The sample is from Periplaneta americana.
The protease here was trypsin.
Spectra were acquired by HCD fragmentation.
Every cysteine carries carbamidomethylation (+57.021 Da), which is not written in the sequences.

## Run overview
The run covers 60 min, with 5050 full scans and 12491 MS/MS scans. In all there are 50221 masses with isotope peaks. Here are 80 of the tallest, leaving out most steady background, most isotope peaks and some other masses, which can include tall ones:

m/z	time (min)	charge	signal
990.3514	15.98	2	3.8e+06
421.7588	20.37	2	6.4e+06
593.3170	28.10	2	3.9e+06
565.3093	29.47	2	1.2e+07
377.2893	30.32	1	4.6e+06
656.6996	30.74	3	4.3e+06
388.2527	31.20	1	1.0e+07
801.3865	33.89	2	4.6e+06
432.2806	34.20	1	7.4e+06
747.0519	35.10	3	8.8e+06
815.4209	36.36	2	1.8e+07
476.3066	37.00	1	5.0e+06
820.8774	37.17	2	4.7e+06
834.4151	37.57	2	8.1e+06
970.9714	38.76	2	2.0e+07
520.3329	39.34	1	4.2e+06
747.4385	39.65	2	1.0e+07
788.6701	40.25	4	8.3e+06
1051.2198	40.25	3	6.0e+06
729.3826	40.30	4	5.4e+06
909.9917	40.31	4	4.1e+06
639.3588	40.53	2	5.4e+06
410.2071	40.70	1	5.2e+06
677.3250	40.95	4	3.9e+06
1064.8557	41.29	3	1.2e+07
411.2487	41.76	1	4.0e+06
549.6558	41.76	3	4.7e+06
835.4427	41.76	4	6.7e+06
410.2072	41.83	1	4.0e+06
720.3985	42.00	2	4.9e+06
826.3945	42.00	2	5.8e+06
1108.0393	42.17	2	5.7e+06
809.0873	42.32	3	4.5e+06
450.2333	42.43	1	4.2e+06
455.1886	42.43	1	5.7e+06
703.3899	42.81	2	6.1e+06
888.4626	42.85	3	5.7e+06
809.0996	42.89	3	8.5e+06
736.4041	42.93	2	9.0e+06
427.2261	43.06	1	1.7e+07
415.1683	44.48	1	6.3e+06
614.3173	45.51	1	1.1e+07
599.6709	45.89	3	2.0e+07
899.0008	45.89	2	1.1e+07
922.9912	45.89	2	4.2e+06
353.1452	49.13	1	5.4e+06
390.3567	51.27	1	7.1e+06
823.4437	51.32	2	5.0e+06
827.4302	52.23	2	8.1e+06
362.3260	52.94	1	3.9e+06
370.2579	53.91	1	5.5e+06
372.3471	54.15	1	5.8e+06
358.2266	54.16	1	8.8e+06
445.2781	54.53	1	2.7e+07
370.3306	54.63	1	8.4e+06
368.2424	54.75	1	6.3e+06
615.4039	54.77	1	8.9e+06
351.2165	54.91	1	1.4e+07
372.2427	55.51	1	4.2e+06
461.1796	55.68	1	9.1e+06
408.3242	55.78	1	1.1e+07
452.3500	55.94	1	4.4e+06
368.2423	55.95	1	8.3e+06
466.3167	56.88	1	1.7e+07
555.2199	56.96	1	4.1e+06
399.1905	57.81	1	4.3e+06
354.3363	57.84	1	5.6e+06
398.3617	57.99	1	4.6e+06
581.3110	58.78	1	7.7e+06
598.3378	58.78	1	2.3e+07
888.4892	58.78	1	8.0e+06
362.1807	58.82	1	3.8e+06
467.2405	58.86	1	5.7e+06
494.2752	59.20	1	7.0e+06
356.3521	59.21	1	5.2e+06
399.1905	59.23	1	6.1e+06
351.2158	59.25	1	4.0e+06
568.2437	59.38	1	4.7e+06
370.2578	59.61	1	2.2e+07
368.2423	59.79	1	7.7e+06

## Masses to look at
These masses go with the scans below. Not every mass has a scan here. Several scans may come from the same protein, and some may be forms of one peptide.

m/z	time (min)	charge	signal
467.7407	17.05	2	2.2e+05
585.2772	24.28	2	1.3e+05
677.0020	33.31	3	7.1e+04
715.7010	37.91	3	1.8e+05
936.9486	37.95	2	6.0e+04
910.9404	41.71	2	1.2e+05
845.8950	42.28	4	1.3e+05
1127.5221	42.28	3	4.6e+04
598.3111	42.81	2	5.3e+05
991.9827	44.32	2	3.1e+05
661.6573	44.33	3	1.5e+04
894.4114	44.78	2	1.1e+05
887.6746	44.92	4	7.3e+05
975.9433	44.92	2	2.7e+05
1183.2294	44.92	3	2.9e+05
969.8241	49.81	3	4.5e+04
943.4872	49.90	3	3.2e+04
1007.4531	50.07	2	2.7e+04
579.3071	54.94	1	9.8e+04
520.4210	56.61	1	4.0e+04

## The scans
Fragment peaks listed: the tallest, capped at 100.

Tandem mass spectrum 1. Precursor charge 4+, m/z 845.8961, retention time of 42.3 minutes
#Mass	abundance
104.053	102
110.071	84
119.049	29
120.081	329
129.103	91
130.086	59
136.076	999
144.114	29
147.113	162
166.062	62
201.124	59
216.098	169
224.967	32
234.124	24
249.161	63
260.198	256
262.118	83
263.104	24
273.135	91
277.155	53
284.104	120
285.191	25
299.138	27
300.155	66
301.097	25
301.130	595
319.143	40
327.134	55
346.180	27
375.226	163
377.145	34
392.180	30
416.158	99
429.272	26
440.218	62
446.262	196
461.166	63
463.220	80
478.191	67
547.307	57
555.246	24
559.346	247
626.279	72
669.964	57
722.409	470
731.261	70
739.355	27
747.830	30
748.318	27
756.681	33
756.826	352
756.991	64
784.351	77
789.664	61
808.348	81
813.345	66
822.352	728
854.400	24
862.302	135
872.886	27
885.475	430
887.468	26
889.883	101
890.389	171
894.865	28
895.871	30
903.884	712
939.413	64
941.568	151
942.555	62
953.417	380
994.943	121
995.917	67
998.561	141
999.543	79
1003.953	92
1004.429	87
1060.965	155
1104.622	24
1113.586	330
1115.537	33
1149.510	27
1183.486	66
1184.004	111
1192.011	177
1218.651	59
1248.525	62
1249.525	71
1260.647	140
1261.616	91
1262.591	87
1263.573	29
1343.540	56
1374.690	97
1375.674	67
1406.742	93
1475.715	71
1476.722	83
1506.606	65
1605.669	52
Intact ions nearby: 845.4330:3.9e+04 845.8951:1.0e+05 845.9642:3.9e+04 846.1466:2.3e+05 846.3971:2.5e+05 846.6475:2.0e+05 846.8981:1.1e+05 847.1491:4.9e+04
Sequence: YHN(deam)GEEMPVRPSNMYVTNFDLYYIADIK (prob. 98%)
Protein: Allergen Cr-PI (Q25641)
Fragment matches: {"Imm-M": 104.053, "Imm-H": 110.071, "Imm-F": 120.081, "y1-H2O": 129.103, "y1-NH3": 130.086, "Imm-Y": 136.076, "y1": 147.113, "internal VT": 201.124, "internal TN": 216.098, "internal NF-CO": 234.124, "internal LY-CO": 249.161, "y2": 260.198, "internal NF": 262.118, "internal FD": 263.104, "a2": 273.135, "internal LY": 277.155, "internal YY-CO": 299.138, "internal IAD": 300.155, "b2": 301.130, "internal YY": 327.134, "y3": 375.226, "internal NFD": 377.145, "internal DLY": 392.180, "b3": 416.158, "internal LYY": 440.218, "y4": 446.262, "internal YIAD": 463.220, "internal TNFD": 478.191, "internal DLYY": 555.246, "y5": 559.346, "y6": 722.409, "b6": 731.261, "b13-H2O 2+": 747.830, "b13-NH3 2+": 748.318, "b13 2+": 756.826, "b14-H2O 2+": 813.345, "b14 2+": 822.352, "b7": 862.302, "y7": 885.475, "b15 2+": 903.884, "b16 2+": 953.417, "b17-H2O 2+": 994.943, "y8": 998.561, "b17 2+": 1003.953, "b18 2+": 1060.965, "y9": 1113.586, "b20-NH3 2+": 1183.486, "b20 2+": 1192.011, "y10": 1260.647, "y11": 1374.690}

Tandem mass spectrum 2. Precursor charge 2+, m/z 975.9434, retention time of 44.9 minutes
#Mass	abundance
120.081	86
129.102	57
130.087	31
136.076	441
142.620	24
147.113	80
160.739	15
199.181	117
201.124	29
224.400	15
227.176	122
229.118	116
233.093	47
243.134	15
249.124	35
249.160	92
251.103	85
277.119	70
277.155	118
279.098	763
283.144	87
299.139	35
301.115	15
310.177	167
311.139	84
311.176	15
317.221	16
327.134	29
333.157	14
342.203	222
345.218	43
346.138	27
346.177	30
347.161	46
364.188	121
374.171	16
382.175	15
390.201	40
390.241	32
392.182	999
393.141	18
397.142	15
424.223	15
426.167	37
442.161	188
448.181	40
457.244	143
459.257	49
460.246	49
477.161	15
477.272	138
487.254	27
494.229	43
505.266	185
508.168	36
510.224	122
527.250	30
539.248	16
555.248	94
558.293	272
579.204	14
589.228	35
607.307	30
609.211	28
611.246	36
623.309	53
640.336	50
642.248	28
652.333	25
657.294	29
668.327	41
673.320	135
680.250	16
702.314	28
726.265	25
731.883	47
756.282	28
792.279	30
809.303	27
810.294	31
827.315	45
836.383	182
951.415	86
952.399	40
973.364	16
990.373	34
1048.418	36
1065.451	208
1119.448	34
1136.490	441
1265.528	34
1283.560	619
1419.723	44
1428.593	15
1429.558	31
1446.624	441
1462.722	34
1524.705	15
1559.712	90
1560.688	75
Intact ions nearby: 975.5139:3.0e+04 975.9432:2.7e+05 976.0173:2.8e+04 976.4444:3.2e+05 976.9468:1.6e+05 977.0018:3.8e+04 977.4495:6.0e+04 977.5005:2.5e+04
Sequence: YDLLYFANDYDTFYK (prob. 99%)
Protein: Allergen Cr-PI (Q25641)
Fragment matches: {"Imm-F": 120.081, "y1-H2O": 129.102, "y1-NH3": 130.087, "Imm-Y": 136.076, "y1": 147.113, "internal LL-CO": 199.181, "internal DL-CO": 201.124, "internal LL": 227.176, "internal DL": 229.118, "internal TF": 249.124, "internal LY-CO": 249.160, "a2": 251.103, "internal LY": 277.155, "b2": 279.098, "internal YF-CO": 283.144, "internal AND": 301.115, "y2": 310.177, "internal YF": 311.139, "internal FAN": 333.157, "internal DLL": 342.203, "a3": 364.188, "b3-H2O": 374.171, "internal YFA": 382.175, "internal LLY": 390.241, "b3": 392.182, "internal NDY": 393.141, "internal LYF": 424.223, "internal FAND": 448.181, "y3": 457.244, "a4": 477.272, "b4-H2O": 487.254, "b4": 505.266, "internal NDYD": 508.168, "y4": 558.293, "a5": 640.336, "b5": 668.327, "y5": 673.320, "y6": 836.383, "y7": 951.415, "y8-NH3": 1048.418, "y8": 1065.451, "y9": 1136.490, "y10": 1283.560, "y11": 1446.624, "y12": 1559.712}

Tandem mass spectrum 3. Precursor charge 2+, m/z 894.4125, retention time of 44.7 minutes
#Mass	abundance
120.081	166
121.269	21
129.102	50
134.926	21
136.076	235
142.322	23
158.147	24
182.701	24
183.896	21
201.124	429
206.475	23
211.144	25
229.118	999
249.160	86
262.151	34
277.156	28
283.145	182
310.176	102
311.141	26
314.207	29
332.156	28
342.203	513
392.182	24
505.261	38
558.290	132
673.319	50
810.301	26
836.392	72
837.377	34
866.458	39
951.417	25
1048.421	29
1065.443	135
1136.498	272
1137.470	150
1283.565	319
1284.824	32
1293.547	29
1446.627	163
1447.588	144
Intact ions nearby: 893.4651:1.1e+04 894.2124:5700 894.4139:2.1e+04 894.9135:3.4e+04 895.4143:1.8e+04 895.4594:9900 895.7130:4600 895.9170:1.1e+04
Compared with scan 2, this peptide measures about 163.06 Da lighter. Recurring here: scan 2's y4, y5, y6, y7, y8, y9, y10 and y11. Moved by the same mass: scan 2's b3 to 229.118 (b2 here), b4 to 342.203 (b3 here), b5 to 505.261 (b4 here).
Sequence: DLLYFANDYDTFYK (prob. 99%)
Protein: Allergen Cr-PI (Q25641)
Fragment matches: {"Imm-F": 120.081, "y1-H2O": 129.102, "Imm-Y": 136.076, "a2": 201.124, "b2": 229.118, "internal LY-CO": 249.160, "internal LY": 277.156, "internal YF-CO": 283.145, "y2": 310.176, "internal YF": 311.141, "a3": 314.207, "b3": 342.203, "b4": 505.261, "y4": 558.290, "y5": 673.319, "y6": 836.392, "y7": 951.417, "y8-NH3": 1048.421, "y8": 1065.443, "y9": 1136.498, "y10": 1283.565, "y11": 1446.627}

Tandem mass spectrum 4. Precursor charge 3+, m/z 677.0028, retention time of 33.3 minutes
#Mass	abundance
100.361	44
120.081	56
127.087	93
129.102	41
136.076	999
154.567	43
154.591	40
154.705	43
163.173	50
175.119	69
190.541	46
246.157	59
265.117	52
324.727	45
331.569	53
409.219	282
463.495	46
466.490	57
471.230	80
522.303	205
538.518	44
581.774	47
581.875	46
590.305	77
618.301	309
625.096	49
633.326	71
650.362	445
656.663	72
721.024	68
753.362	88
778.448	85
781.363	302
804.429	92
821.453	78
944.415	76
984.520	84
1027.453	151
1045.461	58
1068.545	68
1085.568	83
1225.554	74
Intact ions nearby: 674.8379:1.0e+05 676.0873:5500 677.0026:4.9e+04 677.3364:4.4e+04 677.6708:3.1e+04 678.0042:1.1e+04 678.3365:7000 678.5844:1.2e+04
Sequence: RGEQFYYTYK(carb)QIYAR (prob. 90%)
Protein: Allergen Cr-PI (Q25641)
Fragment matches: {"Imm-F": 120.081, "Imm-Y": 136.076, "y1": 175.119, "y2": 246.157, "internal YT": 265.117, "y3": 409.219, "b4": 471.230, "y4": 522.303, "a5": 590.305, "b5": 618.301, "y5-NH3": 633.326, "y5": 650.362, "a6": 753.362, "b6": 781.363, "y6-NH3": 804.429, "y6": 821.453, "b7": 944.415, "y7": 984.520, "b8-H2O": 1027.453, "b8": 1045.461, "y8-NH3": 1068.545, "y8": 1085.568}

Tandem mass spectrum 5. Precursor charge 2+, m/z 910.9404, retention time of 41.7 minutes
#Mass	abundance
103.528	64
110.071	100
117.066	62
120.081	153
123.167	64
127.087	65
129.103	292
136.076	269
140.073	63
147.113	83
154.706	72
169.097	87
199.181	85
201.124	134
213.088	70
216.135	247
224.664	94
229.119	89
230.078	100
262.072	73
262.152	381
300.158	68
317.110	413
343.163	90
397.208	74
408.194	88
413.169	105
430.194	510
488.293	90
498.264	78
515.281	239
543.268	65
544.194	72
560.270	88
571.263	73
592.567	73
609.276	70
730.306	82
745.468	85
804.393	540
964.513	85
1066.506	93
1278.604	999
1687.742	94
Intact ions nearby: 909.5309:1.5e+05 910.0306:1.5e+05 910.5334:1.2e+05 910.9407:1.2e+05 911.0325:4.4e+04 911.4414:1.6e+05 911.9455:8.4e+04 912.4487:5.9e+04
Sequence: LSNDLPDVYPFYYSK (prob. 99%)
Protein: Allergen Cr-PI (Q25641)
Fragment matches: {"Imm-F": 120.081, "y1-H2O": 129.103, "Imm-Y": 136.076, "y1": 147.113, "b2": 201.124, "internal PD": 213.088, "y2-H2O": 216.135, "internal DL": 229.119, "internal ND": 230.078, "internal SND": 317.110, "internal NDL": 343.163, "y3": 397.208, "internal YPF": 408.194, "b4-NH3": 413.169, "b4": 430.194, "y4": 560.270, "y6": 804.393, "y10": 1278.604}

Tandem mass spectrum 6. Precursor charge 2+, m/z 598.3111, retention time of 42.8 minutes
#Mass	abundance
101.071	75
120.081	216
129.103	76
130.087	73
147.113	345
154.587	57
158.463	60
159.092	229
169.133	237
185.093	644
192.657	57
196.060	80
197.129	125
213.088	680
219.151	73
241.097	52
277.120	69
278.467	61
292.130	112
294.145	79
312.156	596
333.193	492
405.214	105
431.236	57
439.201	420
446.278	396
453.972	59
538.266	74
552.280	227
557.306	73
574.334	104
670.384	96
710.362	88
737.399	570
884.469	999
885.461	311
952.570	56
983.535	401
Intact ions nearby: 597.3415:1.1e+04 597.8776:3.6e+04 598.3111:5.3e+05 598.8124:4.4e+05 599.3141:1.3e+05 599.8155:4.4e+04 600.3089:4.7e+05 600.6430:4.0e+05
Sequence: DPVFYQLWK (prob. 99%)
Protein: Allergen Cr-PI (Q25641)
Fragment matches: {"Imm-Q": 101.071, "Imm-F": 120.081, "y1-H2O": 129.103, "y1-NH3": 130.087, "y1": 147.113, "Imm-W": 159.092, "internal PV-CO": 169.133, "a2": 185.093, "internal PV": 197.129, "b2": 213.088, "internal YQ": 292.130, "b3-H2O": 294.145, "b3": 312.156, "y2": 333.193, "internal YQL": 405.214, "internal FYQ": 439.201, "y3": 446.278, "internal VFYQ": 538.266, "internal FYQL": 552.280, "y4-NH3": 557.306, "y4": 574.334, "y5": 737.399, "y6": 884.469, "y7": 983.535}

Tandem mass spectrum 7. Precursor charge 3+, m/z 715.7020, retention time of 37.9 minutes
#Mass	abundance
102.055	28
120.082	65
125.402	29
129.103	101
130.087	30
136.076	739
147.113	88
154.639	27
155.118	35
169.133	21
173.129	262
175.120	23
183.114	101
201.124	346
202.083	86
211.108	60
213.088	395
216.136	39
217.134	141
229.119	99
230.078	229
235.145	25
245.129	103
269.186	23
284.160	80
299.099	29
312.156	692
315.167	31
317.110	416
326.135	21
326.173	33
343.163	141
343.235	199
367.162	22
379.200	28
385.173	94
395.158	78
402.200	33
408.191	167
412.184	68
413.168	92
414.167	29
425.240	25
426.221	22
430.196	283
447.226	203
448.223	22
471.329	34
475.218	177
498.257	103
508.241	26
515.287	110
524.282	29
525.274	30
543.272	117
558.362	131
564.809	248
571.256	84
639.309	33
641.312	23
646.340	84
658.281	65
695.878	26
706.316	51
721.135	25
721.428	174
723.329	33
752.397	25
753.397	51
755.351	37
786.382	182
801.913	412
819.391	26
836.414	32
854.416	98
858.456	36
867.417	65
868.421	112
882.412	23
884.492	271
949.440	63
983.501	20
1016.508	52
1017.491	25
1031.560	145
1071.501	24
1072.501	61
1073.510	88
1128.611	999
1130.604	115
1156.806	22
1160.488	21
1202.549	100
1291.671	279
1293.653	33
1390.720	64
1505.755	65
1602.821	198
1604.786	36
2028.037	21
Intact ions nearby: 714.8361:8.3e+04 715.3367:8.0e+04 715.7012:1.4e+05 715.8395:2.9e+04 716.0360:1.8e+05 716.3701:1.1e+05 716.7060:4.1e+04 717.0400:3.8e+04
Compared with scan 5, the neutral mass is about 324.22 Da heavier. Shared peaks include that scan's b2, b4 and y1. Moved by the same mass: scan 5's y3 to 721.428 (y6 here), y4 to 884.492 (y7 here), y6 to 1128.611 (y9 here), y10 to 1602.821 (y13 here).
Sequence: LSNDLPDVYPFYYSKPVK (prob. 99%)
Protein: Allergen Cr-PI (Q25641)
Fragment matches: {"Imm-F": 120.082, "y1-H2O": 129.103, "y1-NH3": 130.087, "Imm-Y": 136.076, "y1": 147.113, "a2": 173.129, "b2-H2O": 183.114, "b2": 201.124, "internal SN": 202.083, "internal PD": 213.088, "internal SK": 216.136, "internal PF-CO": 217.134, "internal DL": 229.119, "internal ND": 230.078, "internal PF": 245.129, "internal SND-H2O": 299.099, "internal PDV": 312.156, "b3": 315.167, "internal SND": 317.110, "internal DLP": 326.173, "internal NDL": 343.163, "y3": 343.235, "internal YSK": 379.200, "a4": 402.200, "internal YPF": 408.191, "b4-H2O": 412.184, "b4-NH3": 413.168, "internal YYS": 414.167, "internal LPDV": 425.240, "b4": 430.196, "y4": 471.329, "internal PDVY": 475.218, "a5": 515.287, "b5-H2O": 525.274, "b5": 543.272, "y5": 558.362, "y9 2+": 564.809, "internal YPFY": 571.256, "y10 2+": 646.340, "y11 2+": 695.878, "y6": 721.428, "y12 2+": 753.397, "b7": 755.351, "internal PFYYSK": 786.382, "y13 2+": 801.913, "b8-H2O": 836.414, "b8": 854.416, "y14 2+": 858.456, "y7": 884.492, "y17 2+": 1016.508, "b9": 1017.491, "y8": 1031.560, "y9": 1128.611, "y10": 1291.671, "y12": 1505.755, "y13": 1602.821}

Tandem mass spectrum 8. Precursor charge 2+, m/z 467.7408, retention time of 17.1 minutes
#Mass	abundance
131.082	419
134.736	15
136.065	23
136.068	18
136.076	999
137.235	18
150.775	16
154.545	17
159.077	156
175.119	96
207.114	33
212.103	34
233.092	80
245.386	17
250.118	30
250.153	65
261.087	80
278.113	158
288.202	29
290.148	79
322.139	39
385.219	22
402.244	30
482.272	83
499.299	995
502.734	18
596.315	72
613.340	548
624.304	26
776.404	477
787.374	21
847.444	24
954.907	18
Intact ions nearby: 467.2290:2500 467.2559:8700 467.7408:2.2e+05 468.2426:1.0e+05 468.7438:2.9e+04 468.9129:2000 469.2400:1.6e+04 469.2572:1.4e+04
Sequence: SAYNPNLR (prob. 99%)
Protein: Allergen Cr-PI (Q25641)
Fragment matches: {"a2": 131.082, "Imm-Y": 136.076, "b2": 159.077, "y1": 175.119, "internal NP": 212.103, "internal YN-CO": 250.118, "y4 2+": 250.153, "internal YN": 278.113, "y2": 288.202, "b3": 322.139, "y3-NH3": 385.219, "y3": 402.244, "y4-NH3": 482.272, "y4": 499.299, "y5-NH3": 596.315, "y5": 613.340, "y6": 776.404, "y7": 847.444}

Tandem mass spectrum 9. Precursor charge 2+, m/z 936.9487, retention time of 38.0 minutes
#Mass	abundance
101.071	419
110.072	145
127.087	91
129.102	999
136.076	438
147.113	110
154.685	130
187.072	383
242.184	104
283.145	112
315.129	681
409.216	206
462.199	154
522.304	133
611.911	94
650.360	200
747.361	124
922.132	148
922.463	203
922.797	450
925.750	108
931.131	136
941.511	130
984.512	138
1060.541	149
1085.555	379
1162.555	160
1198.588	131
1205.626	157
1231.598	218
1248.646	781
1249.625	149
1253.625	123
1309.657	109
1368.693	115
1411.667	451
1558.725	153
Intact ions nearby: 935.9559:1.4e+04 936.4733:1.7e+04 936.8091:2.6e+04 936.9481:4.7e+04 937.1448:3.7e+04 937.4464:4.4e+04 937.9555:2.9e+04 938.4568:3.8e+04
Against scan 4, this peptide measures about 156.10 Da lighter. Recurring here: scan 4's y3, y4, y5, y7 and y8. Moved by the same mass: that scan's b4 to 315.129 (b3 here), b5 to 462.199 (b4 here).
Sequence: GEQFYYTYK(carb)QIYAR (prob. 80%)
Protein: Allergen Cr-PI (Q25641), if the peptide is right
Fragment matches: {"Imm-Q": 101.071, "Imm-Y": 136.076, "b2": 187.072, "b3": 315.129, "y3": 409.216, "b4": 462.199, "y4": 522.304, "y5": 650.360, "y7": 984.512, "y8": 1085.555, "y9-NH3": 1231.598, "y9": 1248.646}

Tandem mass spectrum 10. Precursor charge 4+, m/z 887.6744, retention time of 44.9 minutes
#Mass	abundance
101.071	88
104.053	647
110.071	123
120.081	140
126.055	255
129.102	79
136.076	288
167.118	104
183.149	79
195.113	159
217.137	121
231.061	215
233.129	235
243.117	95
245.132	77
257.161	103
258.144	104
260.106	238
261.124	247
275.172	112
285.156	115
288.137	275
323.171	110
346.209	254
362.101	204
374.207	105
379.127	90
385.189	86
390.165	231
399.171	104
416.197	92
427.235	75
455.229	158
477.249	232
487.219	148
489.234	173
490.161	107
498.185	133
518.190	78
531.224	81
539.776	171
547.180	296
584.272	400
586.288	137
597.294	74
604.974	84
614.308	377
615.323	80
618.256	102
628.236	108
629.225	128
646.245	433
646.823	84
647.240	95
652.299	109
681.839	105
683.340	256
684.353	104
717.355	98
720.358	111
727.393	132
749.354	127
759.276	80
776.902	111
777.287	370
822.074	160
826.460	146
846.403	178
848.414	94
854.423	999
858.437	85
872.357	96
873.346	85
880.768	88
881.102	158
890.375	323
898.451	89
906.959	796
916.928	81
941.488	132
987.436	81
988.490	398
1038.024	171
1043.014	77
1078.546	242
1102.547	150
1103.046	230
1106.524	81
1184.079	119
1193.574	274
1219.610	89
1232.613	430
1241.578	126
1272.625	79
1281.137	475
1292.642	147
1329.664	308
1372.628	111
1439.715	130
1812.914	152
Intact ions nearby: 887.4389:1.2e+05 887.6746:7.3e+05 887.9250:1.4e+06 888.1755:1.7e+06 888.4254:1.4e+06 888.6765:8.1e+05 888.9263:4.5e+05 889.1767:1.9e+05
Sequence: DDMQGVMLPPPYEVYPYLFVDHDVIHMAQK (prob. 99%)
Protein: Allergen Cr-PI (Q25641)
Fragment matches: {"Imm-Q": 101.071, "Imm-M": 104.053, "Imm-H": 110.071, "Imm-F": 120.081, "y1-H2O": 129.102, "Imm-Y": 136.076, "internal PP-CO": 167.118, "internal PP": 195.113, "internal ML-CO": 217.137, "b2": 231.061, "internal PY-CO": 233.129, "internal ML": 245.132, "y2-H2O": 257.161, "y2-NH3": 258.144, "internal MQ": 260.106, "internal PY": 261.124, "y2": 275.172, "internal QGV": 285.156, "internal GVM": 288.137, "y3": 346.209, "b3": 362.101, "internal PYL": 374.207, "internal PYE": 390.165, "internal MQGV": 416.197, "internal PPPY": 455.229, "y4": 477.249, "internal PPYE": 487.219, "internal PYEV": 489.234, "b4": 490.161, "y9 2+": 539.776, "b5": 547.180, "internal PPPYE": 584.272, "internal PPYEV": 586.288, "y10 2+": 597.294, "y15 3+": 604.974, "y5": 614.308, "a6": 618.256, "b6-H2O": 628.236, "b6-NH3": 629.225, "b6": 646.245, "y11 2+": 646.823, "internal PYEVY": 652.299, "internal PPPYEV": 683.340, "y12 2+": 720.358, "y6": 727.393, "internal PPYEVY": 749.354, "b7-H2O": 759.276, "y13 2+": 776.902, "b7": 777.287, "y20 3+": 822.074, "y7": 826.460, "y21 3+": 854.423, "y14 2+": 858.437, "b8-H2O": 872.357, "b8-NH3": 873.346, "b8": 890.375, "y15-NH3 2+": 898.451, "y15 2+": 906.959, "y8": 941.488, "b9": 987.436, "y16 2+": 988.490, "y17 2+": 1038.024, "y9": 1078.546, "y18 2+": 1102.547, "y18 2+ iso1": 1103.046, "y19 2+": 1184.079, "y10": 1193.574, "y20 2+": 1232.613, "y21-NH3 2+": 1272.625, "y21 2+": 1281.137, "y11": 1292.642, "y22 2+": 1329.664, "y12": 1439.715, "y15": 1812.914}

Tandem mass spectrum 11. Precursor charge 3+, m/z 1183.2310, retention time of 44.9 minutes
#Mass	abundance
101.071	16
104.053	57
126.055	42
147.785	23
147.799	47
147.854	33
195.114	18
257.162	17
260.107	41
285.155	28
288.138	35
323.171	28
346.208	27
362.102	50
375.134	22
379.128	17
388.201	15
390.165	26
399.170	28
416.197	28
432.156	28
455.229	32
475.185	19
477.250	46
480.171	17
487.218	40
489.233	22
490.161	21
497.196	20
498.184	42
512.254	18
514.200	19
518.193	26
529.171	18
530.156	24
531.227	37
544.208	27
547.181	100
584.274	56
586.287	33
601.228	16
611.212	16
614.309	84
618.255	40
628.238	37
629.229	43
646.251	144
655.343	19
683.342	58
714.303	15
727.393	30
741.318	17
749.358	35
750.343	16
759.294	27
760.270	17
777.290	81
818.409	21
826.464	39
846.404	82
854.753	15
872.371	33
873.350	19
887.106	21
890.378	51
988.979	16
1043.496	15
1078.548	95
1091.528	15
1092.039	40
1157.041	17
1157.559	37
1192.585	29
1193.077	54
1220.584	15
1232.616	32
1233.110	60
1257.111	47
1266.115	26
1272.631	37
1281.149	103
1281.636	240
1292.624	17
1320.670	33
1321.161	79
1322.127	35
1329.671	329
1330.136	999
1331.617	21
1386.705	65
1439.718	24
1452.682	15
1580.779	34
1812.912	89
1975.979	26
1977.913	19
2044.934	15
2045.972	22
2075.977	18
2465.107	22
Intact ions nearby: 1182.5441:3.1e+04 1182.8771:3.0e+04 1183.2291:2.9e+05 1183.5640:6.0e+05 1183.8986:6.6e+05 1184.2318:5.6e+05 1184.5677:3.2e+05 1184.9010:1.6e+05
Same neutral mass as scan 10, at another charge and at about the same time. Recurring here: scan 10's y6, y7, y9, y12, y15, y20 2+, y21 2+ and y22 2+.
Sequence: DDMQGVMLPPPYEVYPYLFVDHDVIHMAQK (prob. 99%)
Protein: Allergen Cr-PI (Q25641)
Fragment matches: {"Imm-Q": 101.071, "Imm-M": 104.053, "y2-H2O": 257.162, "internal QGV": 285.155, "internal GVM": 288.138, "y3": 346.208, "b3": 362.102, "internal DMQ": 375.134, "internal PYE": 390.165, "internal MQGV": 416.197, "internal DMQG": 432.156, "internal PPPY": 455.229, "y4": 477.250, "internal PPYE": 487.218, "internal PYEV": 489.233, "b4": 490.161, "b5-H2O": 529.171, "b5-NH3": 530.156, "b5": 547.181, "internal PPPYE": 584.274, "internal PPYEV": 586.287, "y5": 614.309, "a6": 618.255, "b6-H2O": 628.238, "b6-NH3": 629.229, "b6": 646.251, "internal PPPYEV": 683.342, "y6": 727.393, "b7-NH3": 760.270, "b7": 777.290, "y7": 826.464, "b8-H2O": 872.371, "b8-NH3": 873.350, "b8": 890.378, "y9": 1078.548, "y20 2+": 1232.616, "y20 2+ iso1": 1233.110, "y21-NH3 2+": 1272.631, "y21 2+": 1281.149, "y22-H2O 2+": 1320.670, "y22-NH3 2+": 1321.161, "y22 2+": 1329.671, "y12": 1439.718, "y15": 1812.912, "y16": 1975.979}

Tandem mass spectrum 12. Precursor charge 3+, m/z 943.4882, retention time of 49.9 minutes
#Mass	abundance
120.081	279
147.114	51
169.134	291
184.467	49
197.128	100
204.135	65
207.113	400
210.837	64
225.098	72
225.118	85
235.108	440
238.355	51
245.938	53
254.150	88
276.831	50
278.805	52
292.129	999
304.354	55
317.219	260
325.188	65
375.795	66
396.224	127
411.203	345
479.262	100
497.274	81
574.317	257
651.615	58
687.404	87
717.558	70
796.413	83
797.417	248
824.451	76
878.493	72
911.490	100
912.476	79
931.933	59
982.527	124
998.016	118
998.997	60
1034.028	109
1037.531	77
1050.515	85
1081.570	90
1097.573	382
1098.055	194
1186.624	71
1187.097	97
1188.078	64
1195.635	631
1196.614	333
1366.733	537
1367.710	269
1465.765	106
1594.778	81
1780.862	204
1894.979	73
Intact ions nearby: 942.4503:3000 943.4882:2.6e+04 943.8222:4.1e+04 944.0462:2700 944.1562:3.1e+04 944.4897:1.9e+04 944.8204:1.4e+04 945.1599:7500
Sequence: SFGFPVGAATLADEVGIDVASHIAADLGK (prob. 99%)
Protein: 3-hydroxyacyl-CoA dehydrogenase C-terminal domain-containing protein (ANN_00844, A0ABQ8TVY5)
Fragment matches: {"Imm-F": 120.081, "y1": 147.114, "internal PV-CO": 169.134, "internal PV": 197.128, "y2": 204.135, "a2": 207.113, "internal SH": 225.098, "b2": 235.108, "internal PVG": 254.150, "b3": 292.129, "y3": 317.219, "internal PVGA": 325.188, "internal PVGAA": 396.224, "internal PVGAAT": 497.274, "y6": 574.317, "y7": 687.404, "y8": 824.451, "y9": 911.490, "y10": 982.527, "y20 2+": 998.016, "y23 2+": 1097.573, "y25-H2O 2+": 1186.624, "y25 2+": 1195.635, "y12": 1196.614, "y14": 1366.733}

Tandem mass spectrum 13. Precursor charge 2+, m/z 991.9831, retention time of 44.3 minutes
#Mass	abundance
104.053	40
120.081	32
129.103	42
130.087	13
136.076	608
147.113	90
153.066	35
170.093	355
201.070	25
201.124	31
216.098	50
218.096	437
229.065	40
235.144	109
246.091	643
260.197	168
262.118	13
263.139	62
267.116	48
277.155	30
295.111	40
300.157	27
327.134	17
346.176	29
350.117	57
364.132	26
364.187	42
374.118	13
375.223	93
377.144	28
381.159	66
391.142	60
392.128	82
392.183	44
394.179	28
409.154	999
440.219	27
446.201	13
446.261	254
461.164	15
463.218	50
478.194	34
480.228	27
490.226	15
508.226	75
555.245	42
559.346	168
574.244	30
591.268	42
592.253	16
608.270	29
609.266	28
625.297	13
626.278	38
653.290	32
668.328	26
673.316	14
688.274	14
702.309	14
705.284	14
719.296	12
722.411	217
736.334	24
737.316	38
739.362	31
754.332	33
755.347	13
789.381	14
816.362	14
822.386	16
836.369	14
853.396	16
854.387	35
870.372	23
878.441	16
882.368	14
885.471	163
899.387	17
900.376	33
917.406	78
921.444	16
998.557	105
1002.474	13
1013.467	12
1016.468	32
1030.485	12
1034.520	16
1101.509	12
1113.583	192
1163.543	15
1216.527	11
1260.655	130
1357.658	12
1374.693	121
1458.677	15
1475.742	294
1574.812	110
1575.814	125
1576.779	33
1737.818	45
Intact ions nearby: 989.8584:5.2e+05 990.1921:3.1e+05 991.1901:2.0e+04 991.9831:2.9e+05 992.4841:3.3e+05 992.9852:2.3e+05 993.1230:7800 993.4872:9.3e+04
Compared with scan 1, this peptide measures about 1397.60 Da lighter. Recurring here: that scan's y4, y5, y6, y7, y8, y9, y10 and y11.
Sequence: NMYVTNFDLYYIADIK (prob. 99%)
Protein: Allergen Cr-PI (Q25641)
Fragment matches: {"Imm-M": 104.053, "Imm-F": 120.081, "y1-H2O": 129.103, "y1-NH3": 130.087, "Imm-Y": 136.076, "y1": 147.113, "internal VT": 201.124, "internal TN": 216.098, "a2": 218.096, "b2-NH3": 229.065, "internal YV-CO": 235.144, "b2": 246.091, "y2": 260.197, "internal NF": 262.118, "internal YV": 263.139, "internal MY-CO": 267.116, "internal LY": 277.155, "internal MY": 295.111, "internal IAD": 300.157, "internal YY": 327.134, "internal YVT-H2O": 346.176, "internal YVT": 364.187, "y3": 375.223, "internal NFD": 377.144, "a3": 381.159, "b3-H2O": 391.142, "b3-NH3": 392.128, "internal DLY": 392.183, "internal MYV": 394.179, "b3": 409.154, "internal LYY": 440.219, "y4": 446.261, "internal YIAD": 463.218, "internal TNFD": 478.194, "a4": 480.228, "internal NFDL": 490.226, "b4": 508.226, "internal DLYY": 555.245, "y5": 559.346, "b5": 609.266, "y6": 722.411, "y7": 885.471, "y8": 998.557, "y9": 1113.583, "y10": 1260.655, "y11-NH3": 1357.658, "y11": 1374.693, "y12": 1475.742, "y13": 1574.812, "y13 iso1": 1575.814}

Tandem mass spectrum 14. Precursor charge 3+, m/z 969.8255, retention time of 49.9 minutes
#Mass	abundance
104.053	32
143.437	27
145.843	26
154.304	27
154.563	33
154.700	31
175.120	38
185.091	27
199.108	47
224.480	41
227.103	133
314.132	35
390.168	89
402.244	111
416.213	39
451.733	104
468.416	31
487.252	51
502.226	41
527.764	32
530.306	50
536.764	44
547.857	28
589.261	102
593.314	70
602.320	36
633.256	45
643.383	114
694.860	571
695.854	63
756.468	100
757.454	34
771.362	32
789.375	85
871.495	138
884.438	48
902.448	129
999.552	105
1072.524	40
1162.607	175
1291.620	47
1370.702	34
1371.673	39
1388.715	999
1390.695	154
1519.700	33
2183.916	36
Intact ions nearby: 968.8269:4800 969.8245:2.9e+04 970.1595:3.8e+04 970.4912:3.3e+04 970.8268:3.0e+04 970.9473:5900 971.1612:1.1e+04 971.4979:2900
Sequence: SPEFQSIISTLNAMPEYQDLLQNLR (prob. 99%)
Protein: a variant or close relative of Major allergen Cr-PII (D3JUE8)
Fragment matches: {"Imm-M": 104.053, "y1": 175.120, "b2": 185.091, "internal PE-CO": 199.108, "internal PE": 227.103, "b3": 314.132, "y3": 402.244, "internal STLN": 416.213, "internal PEFQ": 502.226, "y4": 530.306, "b5": 589.261, "y5": 643.383, "y11 2+": 694.860, "y6": 756.468, "b7-H2O": 771.362, "b7": 789.375, "y7": 871.495, "b8-H2O": 884.438, "b8": 902.448, "y8": 999.552, "b10-H2O": 1072.524, "y9": 1162.607, "b13-H2O": 1370.702, "b13-NH3": 1371.673, "b13": 1388.715}

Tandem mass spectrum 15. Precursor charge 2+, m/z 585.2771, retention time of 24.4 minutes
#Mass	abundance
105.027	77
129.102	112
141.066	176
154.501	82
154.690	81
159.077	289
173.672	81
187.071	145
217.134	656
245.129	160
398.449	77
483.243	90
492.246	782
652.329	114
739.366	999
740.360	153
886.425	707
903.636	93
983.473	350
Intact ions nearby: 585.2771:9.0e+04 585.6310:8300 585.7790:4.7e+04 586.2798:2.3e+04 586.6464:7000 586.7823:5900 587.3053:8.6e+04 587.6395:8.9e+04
Sequence: GEPFSVNYEK (prob. 90%)
Protein: Allergen Cr-PI (Q25641)
Fragment matches: {"y1-H2O": 129.102, "a2": 159.077, "b2": 187.071, "internal PF-CO": 217.134, "internal PF": 245.129, "y8-H2O 2+": 483.243, "y8 2+": 492.246, "y5": 652.329, "y6": 739.366, "y7": 886.425, "y8": 983.473}

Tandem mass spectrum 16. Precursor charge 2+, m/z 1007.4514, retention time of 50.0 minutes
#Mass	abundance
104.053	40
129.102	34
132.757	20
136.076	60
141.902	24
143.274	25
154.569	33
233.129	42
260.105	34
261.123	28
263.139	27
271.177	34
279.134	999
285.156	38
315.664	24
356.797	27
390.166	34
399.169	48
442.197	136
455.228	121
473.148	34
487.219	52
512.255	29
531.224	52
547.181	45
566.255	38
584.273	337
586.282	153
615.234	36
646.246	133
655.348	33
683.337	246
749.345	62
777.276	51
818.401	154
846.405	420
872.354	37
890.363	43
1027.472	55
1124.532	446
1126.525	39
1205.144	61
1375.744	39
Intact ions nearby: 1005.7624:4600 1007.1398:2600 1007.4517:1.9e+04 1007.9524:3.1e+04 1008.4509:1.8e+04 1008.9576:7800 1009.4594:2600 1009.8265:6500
Compared with scan 10, this peptide measures about 1533.78 Da lighter. The peaks in common include scan 10's b5, b6, b7 and b8. Moved by the same mass: scan 10's y15 to 279.134 (y2 here).
Sequence: DDMQGVMLPPPYEVYPY (prob. 90%)
Protein: Allergen Cr-PI (Q25641)
Fragment matches: {"Imm-M": 104.053, "Imm-Y": 136.076, "internal MQ": 260.105, "y2-H2O": 261.123, "internal VY": 263.139, "y2": 279.134, "internal QGV": 285.156, "internal PYE": 390.166, "y3": 442.197, "internal PPPY": 455.228, "internal PPYE": 487.219, "b5": 547.181, "internal PPPYE": 584.273, "internal PPYEV": 586.282, "b6": 646.246, "internal PPPYEV": 683.337, "internal PPYEVY": 749.345, "b7": 777.276, "b8-H2O": 872.354, "b8": 890.363, "y8": 1027.472, "y9": 1124.532}

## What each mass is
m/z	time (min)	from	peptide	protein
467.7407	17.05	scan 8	SAYNPNLR	Allergen Cr-PI (Q25641)
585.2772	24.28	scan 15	GEPFSVNYEK	Allergen Cr-PI (Q25641)
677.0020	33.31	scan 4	RGEQFYYTYK(carb)QIYAR	Allergen Cr-PI (Q25641)
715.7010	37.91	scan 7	LSNDLPDVYPFYYSKPVK	Allergen Cr-PI (Q25641)
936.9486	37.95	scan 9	GEQFYYTYK(carb)QIYAR (uncertain)	Allergen Cr-PI (Q25641), if the peptide is right
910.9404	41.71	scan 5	LSNDLPDVYPFYYSK	Allergen Cr-PI (Q25641)
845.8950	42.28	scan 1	YHN(deam)GEEMPVRPSNMYVTNFDLYYIADIK	Allergen Cr-PI (Q25641)
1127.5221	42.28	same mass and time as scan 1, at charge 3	YHN(deam)GEEMPVRPSNMYVTNFDLYYIADIK	Allergen Cr-PI (Q25641)
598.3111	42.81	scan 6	DPVFYQLWK	Allergen Cr-PI (Q25641)
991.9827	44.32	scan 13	NMYVTNFDLYYIADIK	Allergen Cr-PI (Q25641)
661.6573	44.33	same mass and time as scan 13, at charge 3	NMYVTNFDLYYIADIK	Allergen Cr-PI (Q25641)
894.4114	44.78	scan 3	DLLYFANDYDTFYK	Allergen Cr-PI (Q25641)
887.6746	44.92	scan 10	DDMQGVMLPPPYEVYPYLFVDHDVIHMAQK	Allergen Cr-PI (Q25641)
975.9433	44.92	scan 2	YDLLYFANDYDTFYK	Allergen Cr-PI (Q25641)
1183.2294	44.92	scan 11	DDMQGVMLPPPYEVYPYLFVDHDVIHMAQK	Allergen Cr-PI (Q25641)
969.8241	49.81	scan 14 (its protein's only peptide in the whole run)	SPEFQSIISTLNAMPEYQDLLQNLR	a variant or close relative of Major allergen Cr-PII (D3JUE8) (rests on one peptide)
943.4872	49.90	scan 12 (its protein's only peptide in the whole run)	SFGFPVGAATLADEVGIDVASHIAADLGK	3-hydroxyacyl-CoA dehydrogenase C-terminal domain-containing protein (A0ABQ8TVY5) (rests on one peptide)
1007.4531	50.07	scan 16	DDMQGVMLPPPYEVYPY	Allergen Cr-PI (Q25641)
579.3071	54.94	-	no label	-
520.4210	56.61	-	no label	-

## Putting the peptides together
- Scans 1, 2, 3, 4, 5, 6, 7, 8, 10, 11, 13, 15 and 16: 12 peptides of Allergen Cr-PI (Q25641). These scans cover residues 92-101, 110-124, 150-179, 244-258, 264-317 and 404-412 of its 685 residues. Scan 9 may belong here too.